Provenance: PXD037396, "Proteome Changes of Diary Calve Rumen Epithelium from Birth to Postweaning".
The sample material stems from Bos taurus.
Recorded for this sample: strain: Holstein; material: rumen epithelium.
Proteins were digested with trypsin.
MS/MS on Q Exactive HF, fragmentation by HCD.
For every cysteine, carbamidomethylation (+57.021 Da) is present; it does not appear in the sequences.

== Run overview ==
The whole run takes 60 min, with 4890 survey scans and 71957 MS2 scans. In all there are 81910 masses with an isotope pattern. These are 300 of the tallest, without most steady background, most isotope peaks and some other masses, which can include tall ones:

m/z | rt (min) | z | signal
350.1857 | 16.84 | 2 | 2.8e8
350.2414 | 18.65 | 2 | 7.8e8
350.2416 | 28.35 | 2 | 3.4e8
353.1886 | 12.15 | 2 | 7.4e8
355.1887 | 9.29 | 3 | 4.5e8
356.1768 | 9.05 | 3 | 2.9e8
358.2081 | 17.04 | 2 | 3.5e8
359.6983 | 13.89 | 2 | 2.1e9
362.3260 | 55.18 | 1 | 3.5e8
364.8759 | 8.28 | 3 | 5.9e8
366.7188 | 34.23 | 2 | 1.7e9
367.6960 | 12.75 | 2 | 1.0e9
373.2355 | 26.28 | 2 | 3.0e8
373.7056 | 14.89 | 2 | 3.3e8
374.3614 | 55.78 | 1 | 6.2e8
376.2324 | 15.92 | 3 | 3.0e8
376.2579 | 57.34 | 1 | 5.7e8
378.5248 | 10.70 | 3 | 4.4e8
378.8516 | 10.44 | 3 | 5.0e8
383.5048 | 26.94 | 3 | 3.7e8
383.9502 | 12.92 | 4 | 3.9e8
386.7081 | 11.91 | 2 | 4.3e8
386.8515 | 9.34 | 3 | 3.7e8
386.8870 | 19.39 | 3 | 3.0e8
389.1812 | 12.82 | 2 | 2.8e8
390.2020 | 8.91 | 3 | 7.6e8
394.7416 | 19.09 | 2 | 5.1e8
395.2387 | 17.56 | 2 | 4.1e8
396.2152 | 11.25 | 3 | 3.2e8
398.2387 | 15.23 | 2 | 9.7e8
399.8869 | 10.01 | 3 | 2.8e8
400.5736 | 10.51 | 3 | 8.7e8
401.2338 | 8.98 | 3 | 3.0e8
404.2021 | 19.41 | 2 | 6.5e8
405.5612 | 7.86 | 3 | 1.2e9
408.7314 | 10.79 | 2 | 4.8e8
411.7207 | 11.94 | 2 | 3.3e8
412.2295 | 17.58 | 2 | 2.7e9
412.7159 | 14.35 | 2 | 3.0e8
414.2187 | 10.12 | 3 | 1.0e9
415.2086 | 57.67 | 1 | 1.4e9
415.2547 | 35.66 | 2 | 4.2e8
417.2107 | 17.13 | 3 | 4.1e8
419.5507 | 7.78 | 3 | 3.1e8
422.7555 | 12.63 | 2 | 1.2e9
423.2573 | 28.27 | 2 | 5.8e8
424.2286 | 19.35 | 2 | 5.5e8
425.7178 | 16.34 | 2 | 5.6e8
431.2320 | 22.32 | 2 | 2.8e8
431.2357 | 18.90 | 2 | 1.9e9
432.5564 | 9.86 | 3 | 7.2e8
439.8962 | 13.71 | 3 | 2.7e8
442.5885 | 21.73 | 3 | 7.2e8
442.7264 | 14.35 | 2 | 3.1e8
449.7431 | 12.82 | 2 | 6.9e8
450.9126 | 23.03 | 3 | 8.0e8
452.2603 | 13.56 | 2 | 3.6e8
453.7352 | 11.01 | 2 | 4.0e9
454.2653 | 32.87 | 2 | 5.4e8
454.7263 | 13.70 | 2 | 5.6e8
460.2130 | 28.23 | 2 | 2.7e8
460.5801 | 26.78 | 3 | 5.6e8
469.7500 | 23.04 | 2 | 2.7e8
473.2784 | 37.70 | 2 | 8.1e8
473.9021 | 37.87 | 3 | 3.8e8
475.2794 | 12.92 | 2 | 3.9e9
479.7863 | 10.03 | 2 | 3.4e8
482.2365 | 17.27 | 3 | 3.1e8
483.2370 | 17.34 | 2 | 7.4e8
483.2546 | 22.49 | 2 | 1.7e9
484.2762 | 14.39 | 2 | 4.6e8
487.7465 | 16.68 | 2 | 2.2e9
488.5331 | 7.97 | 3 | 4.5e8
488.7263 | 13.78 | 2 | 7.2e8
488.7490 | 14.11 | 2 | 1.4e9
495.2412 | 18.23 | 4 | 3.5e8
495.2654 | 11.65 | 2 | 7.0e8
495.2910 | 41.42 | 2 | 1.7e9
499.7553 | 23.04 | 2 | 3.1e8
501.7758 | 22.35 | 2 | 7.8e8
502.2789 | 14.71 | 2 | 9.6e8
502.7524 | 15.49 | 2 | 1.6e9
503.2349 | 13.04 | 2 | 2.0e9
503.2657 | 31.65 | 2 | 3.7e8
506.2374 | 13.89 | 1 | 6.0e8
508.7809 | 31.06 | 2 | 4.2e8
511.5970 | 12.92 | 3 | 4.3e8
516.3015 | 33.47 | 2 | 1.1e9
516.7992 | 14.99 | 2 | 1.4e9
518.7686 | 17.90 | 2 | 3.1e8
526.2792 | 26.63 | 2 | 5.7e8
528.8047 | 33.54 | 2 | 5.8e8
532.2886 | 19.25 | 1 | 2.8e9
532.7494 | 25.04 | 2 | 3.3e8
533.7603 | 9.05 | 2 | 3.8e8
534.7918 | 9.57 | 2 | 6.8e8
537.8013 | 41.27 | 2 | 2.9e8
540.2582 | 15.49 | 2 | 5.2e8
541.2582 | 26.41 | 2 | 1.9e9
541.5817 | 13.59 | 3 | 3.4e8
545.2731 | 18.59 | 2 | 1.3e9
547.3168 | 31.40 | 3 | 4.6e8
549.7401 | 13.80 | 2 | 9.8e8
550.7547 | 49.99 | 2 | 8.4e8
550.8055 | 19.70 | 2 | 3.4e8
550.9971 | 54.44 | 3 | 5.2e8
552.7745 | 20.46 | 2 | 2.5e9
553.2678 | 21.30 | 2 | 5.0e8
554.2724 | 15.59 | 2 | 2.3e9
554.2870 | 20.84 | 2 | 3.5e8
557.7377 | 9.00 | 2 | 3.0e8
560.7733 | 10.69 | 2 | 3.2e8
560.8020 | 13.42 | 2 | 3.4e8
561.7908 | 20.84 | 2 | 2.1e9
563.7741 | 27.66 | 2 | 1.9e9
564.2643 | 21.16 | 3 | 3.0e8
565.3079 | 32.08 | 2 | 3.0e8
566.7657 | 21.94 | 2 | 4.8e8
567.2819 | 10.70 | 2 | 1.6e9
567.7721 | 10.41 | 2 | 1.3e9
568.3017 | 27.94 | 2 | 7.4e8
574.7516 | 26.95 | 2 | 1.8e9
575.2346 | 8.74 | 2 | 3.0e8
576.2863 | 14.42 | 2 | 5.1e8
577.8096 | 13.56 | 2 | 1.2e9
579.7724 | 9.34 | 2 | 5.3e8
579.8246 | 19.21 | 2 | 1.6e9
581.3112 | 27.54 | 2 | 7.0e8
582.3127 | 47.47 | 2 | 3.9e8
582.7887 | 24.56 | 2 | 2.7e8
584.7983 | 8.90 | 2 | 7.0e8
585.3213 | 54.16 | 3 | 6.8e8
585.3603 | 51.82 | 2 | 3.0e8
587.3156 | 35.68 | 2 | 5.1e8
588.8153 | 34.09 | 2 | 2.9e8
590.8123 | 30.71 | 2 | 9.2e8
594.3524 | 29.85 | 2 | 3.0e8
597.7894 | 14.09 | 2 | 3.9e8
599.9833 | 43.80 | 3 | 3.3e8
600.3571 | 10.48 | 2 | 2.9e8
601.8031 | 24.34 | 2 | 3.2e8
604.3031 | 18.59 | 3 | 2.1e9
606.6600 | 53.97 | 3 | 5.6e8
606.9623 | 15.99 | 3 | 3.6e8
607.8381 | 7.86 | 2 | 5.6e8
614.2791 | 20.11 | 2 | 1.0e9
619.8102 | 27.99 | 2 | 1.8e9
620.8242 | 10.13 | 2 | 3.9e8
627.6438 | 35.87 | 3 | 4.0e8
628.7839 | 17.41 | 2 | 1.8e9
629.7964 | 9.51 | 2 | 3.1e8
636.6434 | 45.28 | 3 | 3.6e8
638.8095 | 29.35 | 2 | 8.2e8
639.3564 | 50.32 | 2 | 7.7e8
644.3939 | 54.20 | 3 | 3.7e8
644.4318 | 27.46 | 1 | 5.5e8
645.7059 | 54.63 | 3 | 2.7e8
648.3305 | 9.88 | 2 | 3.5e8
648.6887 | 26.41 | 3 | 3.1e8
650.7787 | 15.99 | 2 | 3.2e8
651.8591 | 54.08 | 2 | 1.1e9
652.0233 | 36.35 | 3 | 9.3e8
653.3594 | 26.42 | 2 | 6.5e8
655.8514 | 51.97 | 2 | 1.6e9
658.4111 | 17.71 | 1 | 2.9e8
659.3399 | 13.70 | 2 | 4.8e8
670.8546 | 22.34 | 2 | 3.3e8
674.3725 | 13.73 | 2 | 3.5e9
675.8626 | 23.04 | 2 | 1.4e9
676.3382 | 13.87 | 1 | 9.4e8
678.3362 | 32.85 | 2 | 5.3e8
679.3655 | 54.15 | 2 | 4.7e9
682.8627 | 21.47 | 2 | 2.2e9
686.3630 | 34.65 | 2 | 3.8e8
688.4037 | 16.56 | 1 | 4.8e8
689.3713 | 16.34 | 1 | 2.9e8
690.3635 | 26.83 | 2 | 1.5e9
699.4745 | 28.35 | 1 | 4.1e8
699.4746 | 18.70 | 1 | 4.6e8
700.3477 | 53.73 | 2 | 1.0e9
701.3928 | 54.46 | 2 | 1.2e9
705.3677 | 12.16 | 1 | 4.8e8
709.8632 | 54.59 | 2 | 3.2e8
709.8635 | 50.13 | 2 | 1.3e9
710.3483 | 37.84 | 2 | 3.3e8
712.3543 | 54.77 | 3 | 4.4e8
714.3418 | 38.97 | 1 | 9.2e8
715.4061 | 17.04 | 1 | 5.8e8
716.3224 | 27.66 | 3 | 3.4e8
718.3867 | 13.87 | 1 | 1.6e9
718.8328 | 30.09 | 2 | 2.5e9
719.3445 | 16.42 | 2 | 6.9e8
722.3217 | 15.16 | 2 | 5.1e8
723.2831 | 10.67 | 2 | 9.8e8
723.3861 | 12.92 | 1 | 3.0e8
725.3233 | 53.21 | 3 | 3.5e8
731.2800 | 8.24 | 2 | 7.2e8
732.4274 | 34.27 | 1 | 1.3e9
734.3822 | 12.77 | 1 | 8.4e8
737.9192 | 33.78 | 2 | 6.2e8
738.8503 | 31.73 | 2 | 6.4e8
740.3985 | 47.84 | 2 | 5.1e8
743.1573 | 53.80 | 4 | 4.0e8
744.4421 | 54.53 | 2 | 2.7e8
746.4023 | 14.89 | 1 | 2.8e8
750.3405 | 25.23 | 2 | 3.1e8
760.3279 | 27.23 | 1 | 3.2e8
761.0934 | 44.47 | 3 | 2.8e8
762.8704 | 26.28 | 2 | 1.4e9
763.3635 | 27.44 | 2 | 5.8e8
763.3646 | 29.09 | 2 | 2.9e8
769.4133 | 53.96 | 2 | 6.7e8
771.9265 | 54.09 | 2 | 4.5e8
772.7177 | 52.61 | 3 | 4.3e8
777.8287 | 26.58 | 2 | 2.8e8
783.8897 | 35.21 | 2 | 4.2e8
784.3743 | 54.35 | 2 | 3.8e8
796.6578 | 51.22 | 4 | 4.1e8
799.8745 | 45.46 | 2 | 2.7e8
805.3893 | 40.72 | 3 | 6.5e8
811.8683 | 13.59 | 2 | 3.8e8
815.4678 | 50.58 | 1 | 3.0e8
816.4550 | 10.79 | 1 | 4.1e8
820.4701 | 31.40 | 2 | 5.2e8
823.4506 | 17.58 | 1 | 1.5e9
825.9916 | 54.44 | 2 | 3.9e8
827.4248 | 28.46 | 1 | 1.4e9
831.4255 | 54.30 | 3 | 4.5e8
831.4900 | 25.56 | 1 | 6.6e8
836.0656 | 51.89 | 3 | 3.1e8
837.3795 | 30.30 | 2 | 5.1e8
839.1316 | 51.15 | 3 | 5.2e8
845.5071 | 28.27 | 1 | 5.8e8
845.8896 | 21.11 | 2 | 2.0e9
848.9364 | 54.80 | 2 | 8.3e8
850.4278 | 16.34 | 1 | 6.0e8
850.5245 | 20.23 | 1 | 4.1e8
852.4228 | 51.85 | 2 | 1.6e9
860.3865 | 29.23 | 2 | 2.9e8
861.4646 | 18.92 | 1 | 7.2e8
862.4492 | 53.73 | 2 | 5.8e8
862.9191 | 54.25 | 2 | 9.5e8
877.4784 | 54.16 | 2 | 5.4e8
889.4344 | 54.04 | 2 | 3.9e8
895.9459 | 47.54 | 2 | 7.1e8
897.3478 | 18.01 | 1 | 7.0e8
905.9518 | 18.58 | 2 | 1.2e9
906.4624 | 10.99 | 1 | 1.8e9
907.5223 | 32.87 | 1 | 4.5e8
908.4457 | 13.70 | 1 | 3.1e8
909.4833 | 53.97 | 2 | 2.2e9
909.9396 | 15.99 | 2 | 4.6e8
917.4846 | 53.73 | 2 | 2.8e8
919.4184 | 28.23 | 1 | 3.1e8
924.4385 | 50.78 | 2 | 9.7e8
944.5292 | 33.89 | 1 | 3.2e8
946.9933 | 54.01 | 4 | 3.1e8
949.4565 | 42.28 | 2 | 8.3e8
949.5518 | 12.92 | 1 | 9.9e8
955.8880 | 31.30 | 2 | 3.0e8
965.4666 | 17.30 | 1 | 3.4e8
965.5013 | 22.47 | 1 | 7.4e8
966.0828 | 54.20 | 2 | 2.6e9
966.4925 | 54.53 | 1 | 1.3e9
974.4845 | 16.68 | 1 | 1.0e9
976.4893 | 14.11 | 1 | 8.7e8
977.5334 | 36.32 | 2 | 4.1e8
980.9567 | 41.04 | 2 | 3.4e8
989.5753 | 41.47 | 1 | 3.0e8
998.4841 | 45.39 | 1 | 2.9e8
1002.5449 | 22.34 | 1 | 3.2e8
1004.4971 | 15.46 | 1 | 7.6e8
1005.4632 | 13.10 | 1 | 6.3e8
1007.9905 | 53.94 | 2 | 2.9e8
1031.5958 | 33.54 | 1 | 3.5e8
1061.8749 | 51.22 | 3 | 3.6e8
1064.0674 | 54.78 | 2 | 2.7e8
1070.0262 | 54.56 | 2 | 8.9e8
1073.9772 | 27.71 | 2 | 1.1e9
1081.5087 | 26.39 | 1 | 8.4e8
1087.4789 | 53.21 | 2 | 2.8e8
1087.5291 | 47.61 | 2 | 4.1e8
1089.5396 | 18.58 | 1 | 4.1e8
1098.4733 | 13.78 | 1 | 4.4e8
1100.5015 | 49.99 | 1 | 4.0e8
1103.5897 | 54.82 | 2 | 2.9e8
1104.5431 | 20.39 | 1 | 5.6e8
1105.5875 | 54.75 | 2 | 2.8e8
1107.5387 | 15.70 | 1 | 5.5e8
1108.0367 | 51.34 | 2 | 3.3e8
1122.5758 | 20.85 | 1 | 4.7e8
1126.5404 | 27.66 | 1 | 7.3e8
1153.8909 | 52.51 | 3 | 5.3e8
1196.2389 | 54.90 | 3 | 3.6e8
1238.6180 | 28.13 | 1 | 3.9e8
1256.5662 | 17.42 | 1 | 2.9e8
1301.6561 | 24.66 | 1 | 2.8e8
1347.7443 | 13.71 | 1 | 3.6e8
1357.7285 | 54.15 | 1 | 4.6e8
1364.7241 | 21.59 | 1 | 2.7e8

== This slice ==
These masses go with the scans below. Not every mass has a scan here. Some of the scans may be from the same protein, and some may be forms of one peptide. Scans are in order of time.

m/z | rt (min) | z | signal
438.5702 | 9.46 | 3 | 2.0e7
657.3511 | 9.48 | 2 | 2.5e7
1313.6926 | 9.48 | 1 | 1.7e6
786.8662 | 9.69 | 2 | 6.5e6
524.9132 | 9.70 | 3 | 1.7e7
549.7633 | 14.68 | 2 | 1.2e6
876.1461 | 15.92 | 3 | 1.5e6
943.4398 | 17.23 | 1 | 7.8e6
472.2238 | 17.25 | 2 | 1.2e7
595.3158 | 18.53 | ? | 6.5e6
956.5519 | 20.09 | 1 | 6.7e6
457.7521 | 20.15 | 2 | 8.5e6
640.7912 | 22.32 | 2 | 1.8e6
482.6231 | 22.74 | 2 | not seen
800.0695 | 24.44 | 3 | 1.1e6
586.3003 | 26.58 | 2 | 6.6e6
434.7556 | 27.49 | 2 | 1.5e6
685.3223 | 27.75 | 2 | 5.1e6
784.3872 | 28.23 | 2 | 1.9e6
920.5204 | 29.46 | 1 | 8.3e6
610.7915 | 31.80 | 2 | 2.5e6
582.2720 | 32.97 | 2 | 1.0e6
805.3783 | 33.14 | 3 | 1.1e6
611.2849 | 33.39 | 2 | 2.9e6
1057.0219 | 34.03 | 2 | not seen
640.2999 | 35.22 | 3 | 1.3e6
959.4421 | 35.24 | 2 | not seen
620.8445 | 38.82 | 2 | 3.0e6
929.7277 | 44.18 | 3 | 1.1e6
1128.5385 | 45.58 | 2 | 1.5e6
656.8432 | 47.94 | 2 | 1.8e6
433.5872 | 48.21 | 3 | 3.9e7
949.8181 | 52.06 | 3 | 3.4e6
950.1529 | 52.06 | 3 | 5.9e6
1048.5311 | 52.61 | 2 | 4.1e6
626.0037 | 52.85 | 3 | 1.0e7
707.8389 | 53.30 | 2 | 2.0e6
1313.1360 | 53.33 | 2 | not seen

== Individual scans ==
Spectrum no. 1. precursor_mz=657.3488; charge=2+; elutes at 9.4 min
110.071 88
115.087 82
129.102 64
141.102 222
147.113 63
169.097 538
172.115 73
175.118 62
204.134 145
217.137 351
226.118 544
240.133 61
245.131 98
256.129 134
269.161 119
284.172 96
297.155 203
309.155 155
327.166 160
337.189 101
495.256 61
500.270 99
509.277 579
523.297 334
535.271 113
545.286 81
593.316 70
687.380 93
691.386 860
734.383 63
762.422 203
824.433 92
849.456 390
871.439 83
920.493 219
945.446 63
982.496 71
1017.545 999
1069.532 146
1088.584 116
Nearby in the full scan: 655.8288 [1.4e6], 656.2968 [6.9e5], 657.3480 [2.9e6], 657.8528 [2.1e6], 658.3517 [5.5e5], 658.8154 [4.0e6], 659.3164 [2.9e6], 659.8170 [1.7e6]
Fragment ions: 147.11 = y1+ +K; 284.17 = y2+ +H; 523.30 = y5+ +PAA; 691.39 = y7+ +PA; 762.42 = y8+ +A; 849.46 = y9+ +S; 920.49 = y10+ +A; 1017.55 = y11+ +P; 509.28 = y11++; 1088.58 = y12+ +A; 593.32 = y13++ +P; 226.12 = b3+ +GAP; 297.16 = b4+ +A; 129.10 = y1-H2O+; 500.27 = y11-H2O++; 269.16 = a4+; 141.10 = internal AP-CO; 169.10 = internal AP; 240.13 = internal APA; 256.13 = internal PAS; 327.17 = internal APAS; 337.19 = internal APAP; 495.26 = internal PAPASA; 545.29 = internal PAPAAH; 110.07 = immonium H
Leading candidate: GAPAPASAPAPAAHK
Estimated confidence: very strong, 99%
Source protein: H1.10 linker histone (H1-10, F1MMU4)

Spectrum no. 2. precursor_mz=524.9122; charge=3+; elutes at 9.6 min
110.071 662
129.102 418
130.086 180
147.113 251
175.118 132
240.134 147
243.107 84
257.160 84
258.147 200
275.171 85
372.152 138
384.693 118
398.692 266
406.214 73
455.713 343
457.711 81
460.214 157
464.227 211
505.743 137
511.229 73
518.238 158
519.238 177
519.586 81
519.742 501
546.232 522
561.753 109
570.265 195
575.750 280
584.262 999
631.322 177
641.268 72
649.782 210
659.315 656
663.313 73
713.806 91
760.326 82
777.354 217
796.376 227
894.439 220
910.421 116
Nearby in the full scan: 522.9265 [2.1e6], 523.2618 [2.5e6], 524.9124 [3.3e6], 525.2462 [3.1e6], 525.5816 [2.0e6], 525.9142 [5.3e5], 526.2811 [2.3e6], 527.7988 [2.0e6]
Fragment ions: 147.11 = y1+ +K; 275.17 = y2+ +Q; 406.21 = y3+ +M; 663.31 = y5+ +QE; 777.35 = y6+ +N; 457.71 = y7++ +H; 546.23 = b4+; 659.32 = b5+ +L; 796.38 = b6+ +H; 398.69 = b6++; 910.42 = b7+ +N; 455.71 = b7++; 519.74 = b8++ +Q; 584.26 = b9++ +E; 649.78 = b10++ +M; 713.81 = b11++ +Q; 129.10 = y1-H2O+; 130.09 = y1-NH3+; 257.16 = y2-H2O+; 258.15 = y2-NH3+; 760.33 = y6-NH3+; 505.74 = y8-NH3++; 570.27 = y9-NH3++; 511.23 = b8-NH3++; 575.75 = b9-NH3++; 641.27 = b10-NH3++; 518.24 = a4+; 631.32 = a5+; 519.24 = precursor-NH3+++; 243.11 = internal NQ; 372.15 = internal NQE; 110.07 = immonium H
Leading candidate: RMEELHNQEMQK
Estimated confidence: very strong, 99%
Source protein: Splicing factor proline and glutamine rich (SFPQ, E1BQ37)

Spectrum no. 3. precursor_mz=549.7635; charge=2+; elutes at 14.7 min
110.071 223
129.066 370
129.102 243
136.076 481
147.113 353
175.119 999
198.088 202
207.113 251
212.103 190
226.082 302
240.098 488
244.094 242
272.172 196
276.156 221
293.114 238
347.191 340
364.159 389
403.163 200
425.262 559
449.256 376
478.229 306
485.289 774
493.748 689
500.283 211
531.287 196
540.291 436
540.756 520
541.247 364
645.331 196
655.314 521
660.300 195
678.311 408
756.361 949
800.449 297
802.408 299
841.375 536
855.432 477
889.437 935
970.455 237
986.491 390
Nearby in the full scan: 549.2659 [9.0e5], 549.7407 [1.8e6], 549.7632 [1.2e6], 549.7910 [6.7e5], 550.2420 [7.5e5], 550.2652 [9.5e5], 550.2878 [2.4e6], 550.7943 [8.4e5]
Fragment ions: 175.12 = y1+ +R; 425.26 = y3+ +HI; 540.29 = y4+ +D; 655.31 = y5+ +D; 756.36 = y6+ +T; 855.43 = y7+ +V; 970.46 = y8+ +D; 244.09 = b2+ +QD; 226.08 = b2-H2O+; 540.76 = precursor-H2O++; 541.25 = precursor-NH3++; 110.07 = immonium H
Leading candidate: QDVTDDHIR
Estimated confidence: very strong, 99%
Source protein: Flavin reductase (NADPH) (BLVRB, P52556)

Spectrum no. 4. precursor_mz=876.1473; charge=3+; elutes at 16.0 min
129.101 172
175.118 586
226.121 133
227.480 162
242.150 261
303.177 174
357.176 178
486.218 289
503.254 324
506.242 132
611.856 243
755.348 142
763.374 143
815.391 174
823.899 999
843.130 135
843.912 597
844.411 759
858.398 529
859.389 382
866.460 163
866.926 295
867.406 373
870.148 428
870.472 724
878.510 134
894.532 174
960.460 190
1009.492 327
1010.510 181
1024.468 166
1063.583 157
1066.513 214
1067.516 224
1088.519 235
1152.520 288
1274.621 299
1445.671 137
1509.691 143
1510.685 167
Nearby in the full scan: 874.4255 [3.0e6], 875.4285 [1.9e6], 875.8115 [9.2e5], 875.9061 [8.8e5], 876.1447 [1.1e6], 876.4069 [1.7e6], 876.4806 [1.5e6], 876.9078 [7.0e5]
Fragment ions: 175.12 = y1+ +R; 303.18 = y2+ +Q; 894.53 = y7+; 611.86 = y10++ +SQI; 866.46 = b16++; 1063.58 = y18-NH3++; 870.15 = precursor-NH3+++
Leading candidate: VPASQPRPESKPESQIPLQRPQR picked at isotope +1
Estimated confidence: weak, 60%
Source protein: Ras GTPase-activating protein-binding protein 1 (G3BP1, Q32LC7), if the peptide is right

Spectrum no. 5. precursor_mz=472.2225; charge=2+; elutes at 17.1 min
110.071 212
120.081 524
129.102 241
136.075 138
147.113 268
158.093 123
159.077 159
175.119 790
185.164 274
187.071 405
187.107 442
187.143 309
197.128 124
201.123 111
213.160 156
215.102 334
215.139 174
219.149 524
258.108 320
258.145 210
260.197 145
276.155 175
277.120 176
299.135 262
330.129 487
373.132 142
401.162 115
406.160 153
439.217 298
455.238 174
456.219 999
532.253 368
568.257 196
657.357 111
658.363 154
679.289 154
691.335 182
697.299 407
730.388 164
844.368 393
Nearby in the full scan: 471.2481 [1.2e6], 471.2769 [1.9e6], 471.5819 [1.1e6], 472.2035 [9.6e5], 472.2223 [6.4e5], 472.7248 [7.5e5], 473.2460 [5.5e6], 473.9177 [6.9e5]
Fragment ions: 147.11 = y1+ +K; 276.16 = y2+ +E; 439.22 = y3+ +Y; 568.26 = y4+ +E; 697.30 = y5+ +E; 844.37 = y6+ +F; 129.10 = y1-H2O+; 258.15 = y2-H2O+; 679.29 = y5-H2O+; 219.15 = a2+; 406.16 = internal FEE; 120.08 = immonium F; 136.08 = immonium Y
Leading candidate: VFEEYEK
Estimated confidence: very strong, 99%
Source protein: Annexin A8 (ANXA8, Q95L54)

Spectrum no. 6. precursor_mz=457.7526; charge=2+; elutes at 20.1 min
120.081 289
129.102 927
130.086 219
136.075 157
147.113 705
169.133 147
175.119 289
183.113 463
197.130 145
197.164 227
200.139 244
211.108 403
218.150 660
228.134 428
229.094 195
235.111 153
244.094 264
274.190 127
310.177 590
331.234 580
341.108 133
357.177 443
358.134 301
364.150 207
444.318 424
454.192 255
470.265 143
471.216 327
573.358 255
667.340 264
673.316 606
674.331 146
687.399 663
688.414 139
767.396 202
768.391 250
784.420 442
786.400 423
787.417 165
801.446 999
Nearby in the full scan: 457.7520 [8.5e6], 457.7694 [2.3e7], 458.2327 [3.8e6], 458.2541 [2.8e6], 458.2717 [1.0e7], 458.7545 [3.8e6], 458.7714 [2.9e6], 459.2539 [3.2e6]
Fragment ions: 147.11 = y1+ +K; 310.18 = y2+ +Y; 673.32 = y5+ +SFE; 786.40 = y6+ +L; 768.39 = b6+; 129.10 = y1-H2O+; 130.09 = y1-NH3+; 364.15 = internal SFE; 120.08 = immonium F; 136.08 = immonium Y
Leading candidate: KLSFEYK
Estimated confidence: very strong, 99%
Source protein: Serine/threonine-protein phosphatase 2A activator (PTPA, Q2KJ44)
Probably co-isolated: LNNELLAK (2+), giving 218.15 = y2+; 228.13 = b2+; 331.23 = y3+; 444.32 = y4+; 471.22 = b4+; 573.36 = y5+; 687.40 = y6+; 801.45 = y7+

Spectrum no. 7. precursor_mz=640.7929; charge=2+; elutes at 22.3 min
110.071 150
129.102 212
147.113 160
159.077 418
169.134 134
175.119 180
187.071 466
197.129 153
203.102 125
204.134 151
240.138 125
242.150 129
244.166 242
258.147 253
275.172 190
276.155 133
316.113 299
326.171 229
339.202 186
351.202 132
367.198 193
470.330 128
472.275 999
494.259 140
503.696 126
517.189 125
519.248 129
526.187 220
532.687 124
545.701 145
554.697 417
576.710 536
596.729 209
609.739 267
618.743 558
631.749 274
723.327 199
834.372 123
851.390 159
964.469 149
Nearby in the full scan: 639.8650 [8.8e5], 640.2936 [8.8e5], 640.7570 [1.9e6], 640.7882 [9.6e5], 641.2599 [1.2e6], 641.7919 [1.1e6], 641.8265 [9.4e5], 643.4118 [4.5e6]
Fragment ions: 147.11 = y1+ +K; 204.13 = y2+ +G; 351.20 = y3+ +F; 723.33 = y6+ +DQE; 851.39 = y7+ +Q; 964.47 = y8+ +L; 187.07 = b2+ +DA; 316.11 = b3+ +E; 129.10 = y1-H2O+; 834.37 = y7-NH3+; 159.08 = a2+
Leading candidate: DAELQDQEFGK picked at isotope +1
Estimated confidence: strong, 90%
Source protein: Tankyrase 1 binding protein 1 (TNKS1BP1, A0A3Q1N4H7)

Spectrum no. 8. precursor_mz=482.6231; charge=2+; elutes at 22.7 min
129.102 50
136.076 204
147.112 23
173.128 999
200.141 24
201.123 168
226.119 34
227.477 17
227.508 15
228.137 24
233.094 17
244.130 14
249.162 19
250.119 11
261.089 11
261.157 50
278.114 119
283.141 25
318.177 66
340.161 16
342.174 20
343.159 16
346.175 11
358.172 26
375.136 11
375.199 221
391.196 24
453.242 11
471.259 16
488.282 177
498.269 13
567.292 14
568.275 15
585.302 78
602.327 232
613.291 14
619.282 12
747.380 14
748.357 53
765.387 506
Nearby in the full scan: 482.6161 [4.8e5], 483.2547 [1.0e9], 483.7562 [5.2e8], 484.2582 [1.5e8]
Fragment ions: none made
Leading candidate: not identified
A peptide near this m/z would explain some peaks: SLYNLGGNK (2+), giving 147.11 = y1+; 201.12 = b2+; 261.16 = y2+; 318.18 = y3+; 375.20 = y4+; 488.28 = y5+; 602.33 = y6+; 765.39 = y7+

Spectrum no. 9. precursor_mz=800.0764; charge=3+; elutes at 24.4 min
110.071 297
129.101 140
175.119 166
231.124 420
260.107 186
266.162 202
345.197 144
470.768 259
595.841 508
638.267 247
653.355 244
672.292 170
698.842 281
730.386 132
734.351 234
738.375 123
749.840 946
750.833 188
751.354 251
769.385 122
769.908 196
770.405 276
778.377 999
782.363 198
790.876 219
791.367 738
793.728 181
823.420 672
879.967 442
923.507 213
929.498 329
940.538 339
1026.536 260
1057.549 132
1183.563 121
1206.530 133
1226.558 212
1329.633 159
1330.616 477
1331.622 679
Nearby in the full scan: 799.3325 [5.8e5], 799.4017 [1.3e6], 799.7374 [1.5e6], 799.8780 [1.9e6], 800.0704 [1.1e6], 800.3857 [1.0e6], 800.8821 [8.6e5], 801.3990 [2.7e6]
Fragment ions: 175.12 = y1+ +R; 940.54 = y9+; 470.77 = y9++; 595.84 = y11++ +HI; 653.36 = y12++ +D; 823.42 = y15++ +PQD; 879.97 = y16++ +L; 929.50 = y17++ +V; 1026.54 = y19++ +GH; 638.27 = b6+; 751.35 = b7+ +L; 1206.53 = b11+; 672.29 = b12++ +H; 923.51 = y9-NH3+; 793.73 = precursor-NH3+++; 110.07 = immonium H
Leading candidate: SPCGHVLPQDDHIPGTLRPGSR picked at isotope +2
Estimated confidence: strong, 90%
Source protein: Laminin subunit beta-2 (LAMB2, E1BDK6)

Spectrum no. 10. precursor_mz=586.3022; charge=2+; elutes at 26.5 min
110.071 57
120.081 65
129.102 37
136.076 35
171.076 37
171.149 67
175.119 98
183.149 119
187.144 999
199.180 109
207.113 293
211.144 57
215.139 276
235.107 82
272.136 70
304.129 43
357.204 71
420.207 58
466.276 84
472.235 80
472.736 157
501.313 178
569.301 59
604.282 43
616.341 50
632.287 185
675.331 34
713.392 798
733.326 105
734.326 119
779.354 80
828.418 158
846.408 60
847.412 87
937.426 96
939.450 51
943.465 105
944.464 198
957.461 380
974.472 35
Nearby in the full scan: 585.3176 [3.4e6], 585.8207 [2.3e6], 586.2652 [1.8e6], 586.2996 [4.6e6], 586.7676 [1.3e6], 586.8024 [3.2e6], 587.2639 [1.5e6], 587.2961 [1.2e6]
Fragment ions: 175.12 = y1+ +R; 501.31 = y4+ +LNV; 616.34 = y5+ +D; 713.39 = y6+ +P; 357.20 = y6++; 828.42 = y7+ +D; 957.46 = y8+ +E; 215.14 = b2+ +TL; 939.45 = y8-H2O+; 187.14 = a2+
Leading candidate: TLEDPDLNVR
Estimated confidence: very strong, 99%
Source protein: Cullin-associated NEDD8-dissociated protein 1 (CAND1, A7MBJ5)

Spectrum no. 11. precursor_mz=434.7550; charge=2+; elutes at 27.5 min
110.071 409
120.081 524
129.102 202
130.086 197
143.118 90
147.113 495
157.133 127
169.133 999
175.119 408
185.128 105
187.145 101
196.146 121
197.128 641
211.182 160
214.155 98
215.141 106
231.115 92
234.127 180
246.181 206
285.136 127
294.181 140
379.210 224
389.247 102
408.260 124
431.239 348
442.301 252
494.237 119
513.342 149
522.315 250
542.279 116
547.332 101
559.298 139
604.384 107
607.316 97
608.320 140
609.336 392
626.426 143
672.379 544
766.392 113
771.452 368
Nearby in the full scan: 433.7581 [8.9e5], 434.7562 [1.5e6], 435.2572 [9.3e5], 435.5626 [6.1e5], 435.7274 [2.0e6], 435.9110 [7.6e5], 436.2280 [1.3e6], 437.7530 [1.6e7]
Fragment ions: 147.11 = y1+ +K; 294.18 = y2+ +F; 431.24 = y3+ +H; 559.30 = y4+ +Q; 672.38 = y5+ +I; 771.45 = y6+ +V; 197.13 = b2+ +PV; 129.10 = y1-H2O+; 130.09 = y1-NH3+; 169.13 = a2+; 285.14 = internal HF; 379.21 = internal IQH; 110.07 = immonium H; 120.08 = immonium F
Leading candidate: PVIQHFK
Estimated confidence: very strong, 99%
Source protein: Serine/threonine-protein phosphatase 2A activator (PTPA, Q2KJ44)

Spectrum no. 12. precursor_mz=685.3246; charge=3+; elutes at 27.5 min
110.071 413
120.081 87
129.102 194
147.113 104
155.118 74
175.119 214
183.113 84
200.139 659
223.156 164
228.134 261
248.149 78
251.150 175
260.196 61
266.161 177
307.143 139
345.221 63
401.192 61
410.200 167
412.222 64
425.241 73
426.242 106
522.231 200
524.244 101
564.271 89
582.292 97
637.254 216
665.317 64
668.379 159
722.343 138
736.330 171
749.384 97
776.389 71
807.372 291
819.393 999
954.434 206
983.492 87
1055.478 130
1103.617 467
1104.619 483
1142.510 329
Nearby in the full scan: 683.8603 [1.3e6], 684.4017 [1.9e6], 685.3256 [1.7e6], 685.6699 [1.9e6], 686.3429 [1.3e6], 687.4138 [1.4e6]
Fragment ions: 147.11 = y1+ +K; 307.14 = y2+ +C; 749.38 = y6+; 983.49 = y8+ +PH; 251.15 = b2+ +HL; 954.43 = b17++; 129.10 = y1-H2O+; 223.16 = a2+; 110.07 = immonium H; 120.08 = immonium F
Leading candidate: HLQDGTFASNPHLESLCK
Estimated confidence: strong, 90%
Source protein: Nuclear pore complex protein Nup85 (NUP85, Q3ZC98)
Probably co-isolated: NLSTFAVDGGTCK (2+), giving 228.13 = b2+; 522.23 = y5+; 736.33 = y7+; 1055.48 = y10+; 1142.51 = y11+

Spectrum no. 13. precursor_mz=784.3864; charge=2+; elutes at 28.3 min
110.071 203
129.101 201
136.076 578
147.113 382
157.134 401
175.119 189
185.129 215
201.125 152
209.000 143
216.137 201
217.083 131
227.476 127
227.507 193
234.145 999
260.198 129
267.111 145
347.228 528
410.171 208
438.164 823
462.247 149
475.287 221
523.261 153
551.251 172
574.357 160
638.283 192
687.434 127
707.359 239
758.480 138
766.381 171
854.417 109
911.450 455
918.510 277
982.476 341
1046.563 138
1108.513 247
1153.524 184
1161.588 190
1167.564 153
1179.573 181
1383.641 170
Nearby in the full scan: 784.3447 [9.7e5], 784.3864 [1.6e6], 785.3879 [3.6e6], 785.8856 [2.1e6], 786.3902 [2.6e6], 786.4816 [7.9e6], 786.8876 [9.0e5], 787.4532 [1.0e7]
Fragment ions: 147.11 = y1+ +K; 234.15 = y2+ +S; 347.23 = y3+ +L; 707.36 = y7+; 854.42 = y8+ +F; 911.45 = y9+ +G; 982.48 = y10+ +A; 1167.56 = y12+ +GQ; 1383.64 = y14+ +TD; 185.13 = b2+ +AI; 129.10 = y1-H2O+; 216.14 = y2-H2O+; 157.13 = a2+; 201.13 = internal LS; 217.08 = internal TD
Leading candidate: AITDGQAGFGSDTLSK
Estimated confidence: very strong, 99%
Source protein: YTH domain-containing family protein (YTHDF3, A0A3Q1MIT1)

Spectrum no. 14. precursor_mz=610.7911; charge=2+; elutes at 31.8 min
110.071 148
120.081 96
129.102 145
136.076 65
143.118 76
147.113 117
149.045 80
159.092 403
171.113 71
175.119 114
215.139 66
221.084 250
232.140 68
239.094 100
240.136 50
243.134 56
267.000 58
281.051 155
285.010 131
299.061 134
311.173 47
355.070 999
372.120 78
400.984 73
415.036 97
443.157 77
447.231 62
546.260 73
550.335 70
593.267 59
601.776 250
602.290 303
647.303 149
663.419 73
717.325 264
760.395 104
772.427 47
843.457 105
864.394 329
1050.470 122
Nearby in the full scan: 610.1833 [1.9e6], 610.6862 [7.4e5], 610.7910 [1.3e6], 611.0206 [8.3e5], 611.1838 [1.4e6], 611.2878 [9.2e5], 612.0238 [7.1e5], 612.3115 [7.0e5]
Fragment ions: 175.12 = y1+ +R; 232.14 = y2+ +G; 717.33 = y6+; 864.39 = y7+ +F; 1050.47 = y8+ +W; 171.11 = b2+ +VA; 143.12 = a2+; 120.08 = immonium F; 159.09 = immonium W
Leading candidate: VAWFDQQNGR
Estimated confidence: very strong, 99%
Source protein: H1.10 linker histone (H1-10, F1MMU4)

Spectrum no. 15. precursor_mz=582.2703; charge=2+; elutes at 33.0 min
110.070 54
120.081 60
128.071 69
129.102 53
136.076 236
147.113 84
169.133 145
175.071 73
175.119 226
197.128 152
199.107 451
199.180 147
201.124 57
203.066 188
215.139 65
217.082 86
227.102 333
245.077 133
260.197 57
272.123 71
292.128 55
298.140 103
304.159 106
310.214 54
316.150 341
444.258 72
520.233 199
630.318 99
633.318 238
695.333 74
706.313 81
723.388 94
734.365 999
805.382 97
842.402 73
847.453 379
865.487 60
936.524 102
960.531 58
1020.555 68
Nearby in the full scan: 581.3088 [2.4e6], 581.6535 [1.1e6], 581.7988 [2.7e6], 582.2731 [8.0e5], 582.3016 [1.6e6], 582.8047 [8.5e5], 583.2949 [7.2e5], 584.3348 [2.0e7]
Fragment ions: none made
Leading candidate: unidentified
A peptide near this m/z would explain some peaks: SDLITLSEER (2+), giving 175.12 = y1+; 203.07 = b2+; 304.16 = y2+; 316.15 = b3+; 520.23 = y4+; 633.32 = y5+; 734.37 = y6+; 847.45 = y7+; 960.53 = y8+

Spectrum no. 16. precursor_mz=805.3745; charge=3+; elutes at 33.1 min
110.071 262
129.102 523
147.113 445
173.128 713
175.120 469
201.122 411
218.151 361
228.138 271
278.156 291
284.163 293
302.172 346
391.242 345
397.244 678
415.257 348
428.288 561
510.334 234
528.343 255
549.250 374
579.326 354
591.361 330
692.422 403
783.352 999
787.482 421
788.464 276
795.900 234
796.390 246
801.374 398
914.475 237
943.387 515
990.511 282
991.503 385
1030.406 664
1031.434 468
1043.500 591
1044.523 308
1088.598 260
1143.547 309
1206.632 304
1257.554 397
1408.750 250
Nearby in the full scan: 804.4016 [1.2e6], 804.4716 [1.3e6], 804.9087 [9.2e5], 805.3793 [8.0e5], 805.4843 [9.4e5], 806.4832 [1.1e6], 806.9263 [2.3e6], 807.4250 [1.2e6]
Fragment ions: 175.12 = y1+ +R; 549.25 = y5+; 783.35 = y7+ +PH; 943.39 = y8+ +C; 1030.41 = y9+ +S; 1257.55 = y11+ +NL; 801.37 = b9+; 914.48 = b10+ +L; 1043.50 = b11+ +E; 110.07 = immonium H
Leading candidate: KAEASGADALELNLSCPHGMGER picked at isotope +1
Estimated confidence: moderate, 80%
Lower-ranked matches: KAEASGADALELN(+0.98)LSCPHGMGER, very weak, 5%
A deamidated peptide is hard to tell from a heavier isotope of the unmodified one.
Source protein: Dihydropyrimidine dehydrogenase [NADP(+)] (DPYD, Q28007)

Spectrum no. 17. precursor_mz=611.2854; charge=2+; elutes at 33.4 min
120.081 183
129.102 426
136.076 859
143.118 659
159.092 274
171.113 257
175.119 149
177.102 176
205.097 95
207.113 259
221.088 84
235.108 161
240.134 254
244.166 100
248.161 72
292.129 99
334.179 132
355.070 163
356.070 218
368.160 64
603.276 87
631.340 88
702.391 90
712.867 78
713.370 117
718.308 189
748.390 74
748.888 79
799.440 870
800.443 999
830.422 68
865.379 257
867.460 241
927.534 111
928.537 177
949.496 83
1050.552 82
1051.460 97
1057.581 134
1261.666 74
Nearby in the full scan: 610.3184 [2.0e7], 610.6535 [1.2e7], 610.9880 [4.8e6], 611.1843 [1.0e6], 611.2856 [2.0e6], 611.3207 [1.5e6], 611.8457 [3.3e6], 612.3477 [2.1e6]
Compared with scan 14, the neutral mass is about 0.99 Da heavier. Recurring here: that scan's b2+ and y1+. Shifted by that mass: that scan's y6+ to 718.31, y7+ to 865.38, y8+ to 1051.46.
Fragment ions: 175.12 = y1+ +R; 718.31 = y6+; 865.38 = y7+ +F; 1051.46 = y8+ +W; 171.11 = b2+ +VA; 143.12 = a2+; 120.08 = immonium F; 159.09 = immonium W
Leading candidate: VAWFDQQN(+0.98)GR
Estimated confidence: moderate, 65%
Lower-ranked matches: VAWFDQ(+0.98)QNGR, very weak, 10%; VAWFDQQ(+0.98)NGR, very weak, 10%
The peaks do not settle the modification site.
Source protein: H1.10 linker histone (H1-10, F1MMU4)

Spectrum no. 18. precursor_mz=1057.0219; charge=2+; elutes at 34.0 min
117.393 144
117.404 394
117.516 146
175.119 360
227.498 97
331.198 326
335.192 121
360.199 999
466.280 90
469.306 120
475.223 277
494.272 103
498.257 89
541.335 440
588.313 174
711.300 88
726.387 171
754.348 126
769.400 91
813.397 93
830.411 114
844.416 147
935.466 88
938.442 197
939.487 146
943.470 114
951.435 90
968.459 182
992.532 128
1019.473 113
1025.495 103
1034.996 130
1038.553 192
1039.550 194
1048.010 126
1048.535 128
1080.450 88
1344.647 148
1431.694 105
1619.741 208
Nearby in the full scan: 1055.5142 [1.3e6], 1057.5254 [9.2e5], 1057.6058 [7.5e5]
Fragment ions: 335.19 = y3+ +TSK; 498.26 = y4+ +Y; 830.41 = y7+ +QGF; 1344.65 = y12+; 935.47 = y16++; 494.27 = b4+; 769.40 = b6+ +FQ; 466.28 = a4+; 1048.01 = precursor-H2O++
Leading candidate: KDHIFQGLTQDQGFYTSK
Estimated confidence: strong, 90%
Source protein: Dihydropyrimidine dehydrogenase [NADP(+)] (DPYD, Q28007)

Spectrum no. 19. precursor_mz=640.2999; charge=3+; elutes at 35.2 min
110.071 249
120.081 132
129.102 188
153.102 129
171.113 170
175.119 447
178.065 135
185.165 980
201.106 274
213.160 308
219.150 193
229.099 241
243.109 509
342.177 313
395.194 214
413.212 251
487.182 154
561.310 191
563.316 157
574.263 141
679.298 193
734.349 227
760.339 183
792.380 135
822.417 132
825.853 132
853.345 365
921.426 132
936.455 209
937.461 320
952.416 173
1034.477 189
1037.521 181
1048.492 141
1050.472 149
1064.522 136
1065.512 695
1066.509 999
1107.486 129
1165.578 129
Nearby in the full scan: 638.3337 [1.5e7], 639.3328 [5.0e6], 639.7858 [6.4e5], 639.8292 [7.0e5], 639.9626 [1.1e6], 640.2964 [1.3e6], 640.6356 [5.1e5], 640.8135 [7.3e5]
Fragment ions: 175.12 = y1+ +R; 853.35 = y6+; 952.42 = y7+ +V; 760.34 = y12++; 825.85 = y13++ +M; 171.11 = b2+ +VA; 153.10 = b2-H2O+; 110.07 = immonium H; 120.08 = immonium F
Leading candidate: VAPMLETSHVFCCPNR picked at isotope +1
Estimated confidence: strong, 85%
Source protein: Elongator complex protein 2 (ELP2, E1BEP7)

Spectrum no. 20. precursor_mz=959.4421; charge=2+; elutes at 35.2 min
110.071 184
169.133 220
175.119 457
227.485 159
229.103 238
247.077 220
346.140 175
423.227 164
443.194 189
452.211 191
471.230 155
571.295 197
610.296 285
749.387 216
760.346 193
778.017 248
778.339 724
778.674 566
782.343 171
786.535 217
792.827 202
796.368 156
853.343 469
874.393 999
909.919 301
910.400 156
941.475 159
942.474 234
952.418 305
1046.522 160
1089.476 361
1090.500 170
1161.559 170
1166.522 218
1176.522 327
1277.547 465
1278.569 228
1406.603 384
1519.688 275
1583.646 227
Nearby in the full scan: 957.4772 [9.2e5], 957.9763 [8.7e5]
Fragment ions: 175.12 = y1+ +R; 853.34 = y6+; 952.42 = y7+ +V; 1089.48 = y8+ +H; 1176.52 = y9+ +S; 1277.55 = y10+ +T; 1406.60 = y11+ +E; 1519.69 = y12+ +L; 760.35 = y12++; 874.39 = y14++ +PM; 909.92 = y15++ +A; 229.10 = internal PM; 471.23 = internal PMLE; 110.07 = immonium H
Leading candidate: VAPMLETSHVFCCPNR
Estimated confidence: very strong, 99%
Source protein: Elongator complex protein 2 (ELP2, E1BEP7)

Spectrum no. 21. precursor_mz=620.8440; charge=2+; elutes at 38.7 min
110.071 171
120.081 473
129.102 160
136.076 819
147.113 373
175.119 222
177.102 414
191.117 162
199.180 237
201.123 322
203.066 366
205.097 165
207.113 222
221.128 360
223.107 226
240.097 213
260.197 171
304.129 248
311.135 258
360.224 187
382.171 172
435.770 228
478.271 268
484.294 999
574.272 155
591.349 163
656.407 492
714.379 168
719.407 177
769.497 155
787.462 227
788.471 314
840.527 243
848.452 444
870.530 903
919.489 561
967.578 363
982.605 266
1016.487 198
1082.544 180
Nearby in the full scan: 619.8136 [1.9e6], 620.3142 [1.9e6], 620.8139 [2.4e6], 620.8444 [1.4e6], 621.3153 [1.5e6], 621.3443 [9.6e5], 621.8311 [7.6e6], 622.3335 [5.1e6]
Fragment ions: 147.11 = y1+ +K; 260.20 = y2+ +I; 870.53 = y8+; 435.77 = y8++; 967.58 = y9+ +P; 484.29 = y9++; 203.07 = b2+ +SD; 129.10 = y1-H2O+
Leading candidate: SDAPPLTLEGIK
Estimated confidence: moderate, 75%
Source protein: Acyl carrier protein, mitochondrial (NDUFAB1, P52505), if the peptide is right

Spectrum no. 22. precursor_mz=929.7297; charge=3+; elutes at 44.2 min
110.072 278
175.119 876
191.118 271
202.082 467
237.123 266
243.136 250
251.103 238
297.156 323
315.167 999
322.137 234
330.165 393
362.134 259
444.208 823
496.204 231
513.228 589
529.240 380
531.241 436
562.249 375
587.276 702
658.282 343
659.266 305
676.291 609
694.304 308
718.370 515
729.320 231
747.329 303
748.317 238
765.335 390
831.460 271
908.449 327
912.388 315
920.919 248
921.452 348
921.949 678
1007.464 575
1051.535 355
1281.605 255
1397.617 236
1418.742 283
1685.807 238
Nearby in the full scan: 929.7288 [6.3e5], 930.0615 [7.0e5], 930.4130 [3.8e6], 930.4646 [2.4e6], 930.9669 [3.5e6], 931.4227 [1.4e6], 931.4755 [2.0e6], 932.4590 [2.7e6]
Fragment ions: 175.12 = y1+ +R; 587.28 = y5+; 1007.46 = y8+ +PWH; 110.07 = immonium H
Leading candidate: GLNCEQCQDFYHDLPWHPAEDR
Estimated confidence: weak, 60%
Source protein: Laminin subunit beta-2 (LAMB2, E1BDK6), if the peptide is right

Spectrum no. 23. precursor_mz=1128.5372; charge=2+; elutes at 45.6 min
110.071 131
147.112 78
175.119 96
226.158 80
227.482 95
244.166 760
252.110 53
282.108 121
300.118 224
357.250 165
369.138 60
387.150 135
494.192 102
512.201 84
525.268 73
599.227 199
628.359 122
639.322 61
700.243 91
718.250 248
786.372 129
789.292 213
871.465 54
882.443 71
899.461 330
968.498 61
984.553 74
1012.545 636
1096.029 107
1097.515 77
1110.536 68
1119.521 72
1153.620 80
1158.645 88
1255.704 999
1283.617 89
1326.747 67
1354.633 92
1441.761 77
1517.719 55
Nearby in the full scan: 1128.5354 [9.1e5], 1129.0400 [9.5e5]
Fragment ions: 147.11 = y1+ +K; 244.17 = y2+ +P; 357.25 = y3+ +I; 1158.65 = y10+; 1255.70 = y11+ +P; 628.36 = y11++; 1326.75 = y12+ +A; 1441.76 = y13+ +D; 512.20 = b5+; 599.23 = b6+ +S; 494.19 = b5-H2O+; 1119.52 = precursor-H2O++; 282.11 = internal PSD-H2O; 300.12 = internal PSD; 387.15 = internal PSDS; 525.27 = internal PPTTQ
Leading candidate: (-17.03)-QTPSDSSEDAPPTTQNFIIPK
Estimated confidence: strong, 90%
Source protein: Serine/threonine-protein phosphatase 2A activator (PTPA, Q2KJ44)

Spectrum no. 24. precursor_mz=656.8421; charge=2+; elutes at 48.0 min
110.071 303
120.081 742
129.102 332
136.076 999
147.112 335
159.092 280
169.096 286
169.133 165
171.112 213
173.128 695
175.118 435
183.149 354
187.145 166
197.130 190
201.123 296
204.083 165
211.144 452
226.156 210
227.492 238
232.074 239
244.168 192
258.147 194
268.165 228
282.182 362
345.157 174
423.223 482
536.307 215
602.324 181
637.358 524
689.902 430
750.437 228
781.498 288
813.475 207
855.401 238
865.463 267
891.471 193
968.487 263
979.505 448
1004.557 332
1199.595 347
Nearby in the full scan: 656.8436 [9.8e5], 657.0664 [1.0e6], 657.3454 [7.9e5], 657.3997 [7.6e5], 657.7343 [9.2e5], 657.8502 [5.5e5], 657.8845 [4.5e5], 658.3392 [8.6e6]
Fragment ions: 147.11 = y1+ +K; 423.22 = y3+ +FE; 536.31 = y4+ +I; 637.36 = y5+ +T; 750.44 = y6+ +I; 865.46 = y7+ +D; 979.51 = y8+ +N; 1199.60 = y10+ +GY; 171.11 = b2+ +LG; 129.10 = y1-H2O+; 258.15 = y2-H2O+; 120.08 = immonium F; 136.08 = immonium Y
Leading candidate: LGYNDITIFEK
Estimated confidence: very strong, 99%
Source protein: Dihydropyrimidine dehydrogenase [NADP(+)] (DPYD, Q28007)

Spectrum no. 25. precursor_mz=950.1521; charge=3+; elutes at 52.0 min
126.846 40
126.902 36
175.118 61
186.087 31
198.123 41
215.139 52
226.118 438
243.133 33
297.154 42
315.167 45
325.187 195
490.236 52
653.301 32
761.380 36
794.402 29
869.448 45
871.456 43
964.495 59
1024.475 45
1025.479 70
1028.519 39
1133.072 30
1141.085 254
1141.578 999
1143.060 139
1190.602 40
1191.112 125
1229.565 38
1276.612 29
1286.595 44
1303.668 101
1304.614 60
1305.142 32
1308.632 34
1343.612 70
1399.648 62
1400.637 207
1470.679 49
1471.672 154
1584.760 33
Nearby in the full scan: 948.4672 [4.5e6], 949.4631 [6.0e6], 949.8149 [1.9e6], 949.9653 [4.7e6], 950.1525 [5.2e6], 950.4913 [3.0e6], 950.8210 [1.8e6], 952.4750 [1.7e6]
Fragment ions: 175.12 = y1+ +R; 871.46 = y16++; 964.50 = y17++ +W; 1028.52 = y18++ +Q; 1141.58 = y20++ +PE; 1191.11 = y21++ +V; 1303.67 = y23++ +PQ; 869.45 = y23+++; 243.13 = b2+ +LE; 1133.07 = y20-NH3++; 215.14 = a2+; 325.19 = internal PQV
Leading candidate: LEPQVPEQWAEMELTVQ(+0.98)RPGPVSAR
Estimated confidence: moderate, 70%
Source protein: Laminin subunit beta-2 (LAMB2, E1BDK6), if the peptide is right

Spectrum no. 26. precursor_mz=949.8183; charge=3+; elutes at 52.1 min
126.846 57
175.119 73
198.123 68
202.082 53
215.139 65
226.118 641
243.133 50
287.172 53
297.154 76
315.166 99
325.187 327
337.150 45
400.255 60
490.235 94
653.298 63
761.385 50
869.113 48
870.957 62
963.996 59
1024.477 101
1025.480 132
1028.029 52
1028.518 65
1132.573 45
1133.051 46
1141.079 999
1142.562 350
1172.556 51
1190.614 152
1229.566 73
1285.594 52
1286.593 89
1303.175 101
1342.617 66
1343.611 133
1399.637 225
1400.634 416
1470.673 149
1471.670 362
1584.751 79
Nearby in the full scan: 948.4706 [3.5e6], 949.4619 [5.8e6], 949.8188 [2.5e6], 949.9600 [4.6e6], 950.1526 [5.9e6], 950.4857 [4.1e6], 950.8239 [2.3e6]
Fragment ions: 175.12 = y1+ +R; 870.96 = y16++; 964.00 = y17++ +W; 1028.03 = y18++ +Q; 1141.08 = y20++ +PE; 1190.61 = y21++ +V; 1303.18 = y23++ +PQ; 869.11 = y23+++; 243.13 = b2+ +LE; 1132.57 = y20-NH3++; 215.14 = a2+; 325.19 = internal PQV
Leading candidate: LEPQVPEQWAEMELTVQRPGPVSAR
Estimated confidence: strong, 90%
Source protein: Laminin subunit beta-2 (LAMB2, E1BDK6)
Probably co-isolated: GGSLLAGGGGFGGGSLYGGGGSR (2+), giving 202.08 = b3+; 315.17 = b4+; 490.24 = y6+; 653.30 = y7+; 1024.48 = y12+; 1285.59 = y15+; 1342.62 = y16+; 1399.64 = y17+; 1470.67 = y18+

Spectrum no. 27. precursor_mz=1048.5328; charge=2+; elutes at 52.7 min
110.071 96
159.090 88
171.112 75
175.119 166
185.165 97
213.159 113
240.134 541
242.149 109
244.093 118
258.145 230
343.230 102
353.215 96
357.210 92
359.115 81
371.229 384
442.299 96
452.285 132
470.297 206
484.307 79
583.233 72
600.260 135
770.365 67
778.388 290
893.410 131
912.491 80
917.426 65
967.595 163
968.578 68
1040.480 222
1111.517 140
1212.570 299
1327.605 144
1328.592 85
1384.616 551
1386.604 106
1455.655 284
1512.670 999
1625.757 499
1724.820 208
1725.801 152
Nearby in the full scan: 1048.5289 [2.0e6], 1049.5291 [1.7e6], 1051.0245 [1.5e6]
Fragment ions: 175.12 = y1+ +R; 778.39 = y7+; 893.41 = y8+ +D; 1040.48 = y9+ +F; 1111.52 = y10+ +A; 1212.57 = y11+ +T; 1327.61 = y12+ +D; 1384.62 = y13+ +G; 1455.66 = y14+ +A; 1512.67 = y15+ +G; 1625.76 = y16+ +L; 1724.82 = y17+ +V; 258.15 = b3+ +GTV; 371.23 = b4+ +I; 470.30 = b5+ +V; 240.13 = b3-H2O+; 353.22 = b4-H2O+; 452.29 = b5-H2O+; 442.30 = a5+; 171.11 = internal LG; 185.17 = internal VI-CO; 213.16 = internal VI; 242.15 = internal LGA; 244.09 = internal AGD
Leading candidate: GTVIVLGAGDTAFDCATSALR picked at isotope +1
Estimated confidence: very strong, 99%
Source protein: Dihydropyrimidine dehydrogenase [NADP(+)] (DPYD, Q28007)

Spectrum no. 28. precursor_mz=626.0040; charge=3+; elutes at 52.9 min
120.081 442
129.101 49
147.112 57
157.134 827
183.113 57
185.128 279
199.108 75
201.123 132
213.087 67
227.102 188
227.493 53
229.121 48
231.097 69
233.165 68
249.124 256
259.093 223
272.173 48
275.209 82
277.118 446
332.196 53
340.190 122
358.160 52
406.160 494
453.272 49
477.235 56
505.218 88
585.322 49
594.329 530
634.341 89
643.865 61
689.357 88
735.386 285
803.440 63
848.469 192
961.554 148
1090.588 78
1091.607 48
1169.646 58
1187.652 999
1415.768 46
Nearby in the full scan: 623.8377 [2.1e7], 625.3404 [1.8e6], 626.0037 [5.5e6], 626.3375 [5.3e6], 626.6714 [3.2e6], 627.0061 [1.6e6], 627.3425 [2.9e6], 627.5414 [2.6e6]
Fragment ions: 147.11 = y1+ +K; 275.21 = y2+ +K; 634.34 = y5+ +ETE; 735.39 = y6+ +T; 848.47 = y7+ +L; 961.55 = y8+ +L; 1090.59 = y9+ +E; 1187.65 = y10+ +P; 594.33 = y10++; 643.87 = y11++ +V; 1415.77 = y12+ +E; 185.13 = b2+ +AL; 332.20 = b3+ +F; 689.36 = b6+ +EEV; 129.10 = y1-H2O+; 1169.65 = y10-H2O+; 585.32 = y10-H2O++; 157.13 = a2+; 199.11 = internal PE-CO; 213.09 = internal TE-H2O; 227.10 = internal PE; 231.10 = internal TE; 249.12 = internal FE-CO; 259.09 = internal EE; 277.12 = internal FE; 358.16 = internal EEV; 406.16 = internal FEE; 453.27 = internal PELL; 120.08 = immonium F
Leading candidate: ALFEEVPELLTETEKK
Estimated confidence: very strong, 99%
Source protein: Bifunctional purine biosynthesis protein ATIC (ATIC, Q0VCK0)

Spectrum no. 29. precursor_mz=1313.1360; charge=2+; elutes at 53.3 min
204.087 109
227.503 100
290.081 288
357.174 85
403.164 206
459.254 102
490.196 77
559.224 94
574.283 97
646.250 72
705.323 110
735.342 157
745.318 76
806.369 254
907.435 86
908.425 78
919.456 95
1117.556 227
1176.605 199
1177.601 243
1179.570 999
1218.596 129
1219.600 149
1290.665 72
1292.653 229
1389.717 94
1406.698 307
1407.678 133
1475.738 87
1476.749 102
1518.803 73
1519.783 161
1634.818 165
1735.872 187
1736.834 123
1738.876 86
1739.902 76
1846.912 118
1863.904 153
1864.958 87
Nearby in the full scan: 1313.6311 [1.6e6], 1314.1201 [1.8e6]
Fragment ions: 735.34 = y8+; 806.37 = y9+ +A; 907.44 = y10+ +T; 1117.56 = y12+ +PL; 1218.60 = y13+ +T; 1475.74 = y16+ +GTV; 357.17 = b3+ +QDL; 1219.60 = y13+ 13C; 1476.75 = y16+ 13C
Leading candidate: QDLFAVDTQMGTVTPLTAGGSGGSWK picked at isotope +1
Estimated confidence: strong, 90%
Source protein: Acylamino-acid-releasing enzyme (APEH, P80227)

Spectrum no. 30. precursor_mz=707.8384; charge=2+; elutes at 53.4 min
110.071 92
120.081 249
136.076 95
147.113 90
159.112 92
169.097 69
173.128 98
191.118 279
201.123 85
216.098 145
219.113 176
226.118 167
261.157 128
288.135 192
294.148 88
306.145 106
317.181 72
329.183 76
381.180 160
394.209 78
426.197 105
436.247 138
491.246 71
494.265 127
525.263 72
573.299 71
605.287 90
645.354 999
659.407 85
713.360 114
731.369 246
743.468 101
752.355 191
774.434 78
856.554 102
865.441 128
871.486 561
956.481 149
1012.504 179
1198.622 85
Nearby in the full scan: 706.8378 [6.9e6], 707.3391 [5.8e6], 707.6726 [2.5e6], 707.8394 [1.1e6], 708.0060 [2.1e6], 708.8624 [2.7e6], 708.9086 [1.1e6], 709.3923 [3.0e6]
Fragment ions: none made
Leading candidate: unidentified

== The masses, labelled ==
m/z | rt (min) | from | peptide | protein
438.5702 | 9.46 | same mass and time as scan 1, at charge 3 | GAPAPASAPAPAAHK | H1-10
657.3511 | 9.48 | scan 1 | GAPAPASAPAPAAHK | H1-10
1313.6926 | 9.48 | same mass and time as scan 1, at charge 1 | GAPAPASAPAPAAHK | H1-10
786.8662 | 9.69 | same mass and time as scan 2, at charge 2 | RMEELHNQEMQK | SFPQ
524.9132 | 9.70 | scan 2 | RMEELHNQEMQK | SFPQ
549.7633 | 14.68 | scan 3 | QDVTDDHIR | BLVRB
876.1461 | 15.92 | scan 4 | VPASQPRPESKPESQIPLQRPQR picked at isotope +1 (uncertain) | G3BP1, if the peptide is right
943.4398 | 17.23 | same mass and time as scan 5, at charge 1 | VFEEYEK | ANXA8
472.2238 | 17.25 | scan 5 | VFEEYEK | ANXA8
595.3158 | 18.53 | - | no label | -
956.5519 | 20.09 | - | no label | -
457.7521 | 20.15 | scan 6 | KLSFEYK | PTPA
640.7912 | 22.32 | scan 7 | DAELQDQEFGK picked at isotope +1 | TNKS1BP1
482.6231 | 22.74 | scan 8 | no label | -
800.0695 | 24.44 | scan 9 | SPCGHVLPQDDHIPGTLRPGSR picked at isotope +2 | LAMB2
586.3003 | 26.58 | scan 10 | TLEDPDLNVR | CAND1
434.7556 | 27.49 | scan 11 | PVIQHFK | PTPA
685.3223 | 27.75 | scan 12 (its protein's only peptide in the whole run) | HLQDGTFASNPHLESLCK | NUP85 (rests on one peptide)
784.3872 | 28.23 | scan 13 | AITDGQAGFGSDTLSK | YTHDF3
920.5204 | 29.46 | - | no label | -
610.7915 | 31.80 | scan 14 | VAWFDQQNGR | H1-10
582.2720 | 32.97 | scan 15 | no label | -
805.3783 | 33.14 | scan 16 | KAEASGADALELNLSCPHGMGER picked at isotope +1 (uncertain) | DPYD
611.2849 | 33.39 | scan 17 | VAWFDQQN(+0.98)GR (site uncertain) | H1-10
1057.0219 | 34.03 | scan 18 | KDHIFQGLTQDQGFYTSK | DPYD
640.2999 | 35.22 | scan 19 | VAPMLETSHVFCCPNR picked at isotope +1 | ELP2
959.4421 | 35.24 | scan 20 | VAPMLETSHVFCCPNR | ELP2
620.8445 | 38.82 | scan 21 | SDAPPLTLEGIK (uncertain) | NDUFAB1, if the peptide is right
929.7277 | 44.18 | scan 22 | GLNCEQCQDFYHDLPWHPAEDR (uncertain) | LAMB2, if the peptide is right
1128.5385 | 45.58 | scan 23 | (-17.03)-QTPSDSSEDAPPTTQNFIIPK | PTPA
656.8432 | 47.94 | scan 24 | LGYNDITIFEK | DPYD
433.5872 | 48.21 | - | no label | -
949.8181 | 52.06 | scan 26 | LEPQVPEQWAEMELTVQRPGPVSAR | LAMB2
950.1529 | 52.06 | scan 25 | LEPQVPEQWAEMELTVQ(+0.98)RPGPVSAR (uncertain) | LAMB2, if the peptide is right
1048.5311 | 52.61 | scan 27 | GTVIVLGAGDTAFDCATSALR picked at isotope +1 | DPYD
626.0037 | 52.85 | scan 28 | ALFEEVPELLTETEKK | ATIC
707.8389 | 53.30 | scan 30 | no label | -
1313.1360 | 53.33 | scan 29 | QDLFAVDTQMGTVTPLTAGGSGGSWK picked at isotope +1 | APEH

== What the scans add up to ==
- Scans 1, 14 and 17: 2 peptides of H1.10 linker histone (H1-10, F1MMU4). These scans cover residues 213-222 and 266-280 of its 350 residues.
- Scans 6, 11 and 23: 3 peptides of Serine/threonine-protein phosphatase 2A activator (PTPA, Q2KJ44). These scans cover residues 7-27, 63-69 and 304-310 of its 324 residues.
- Scans 9 and 26: 2 peptides of Laminin subunit beta-2 (LAMB2, E1BDK6). These scans cover residues 631-677 of its 1802 residues. Scans 22 and 25 may belong here too.
- Scans 16, 18, 24 and 27: 4 peptides of Dihydropyrimidine dehydrogenase [NADP(+)] (DPYD, Q28007). These scans cover residues 209-219, 290-307, 333-353 and 656-678 of its 1025 residues.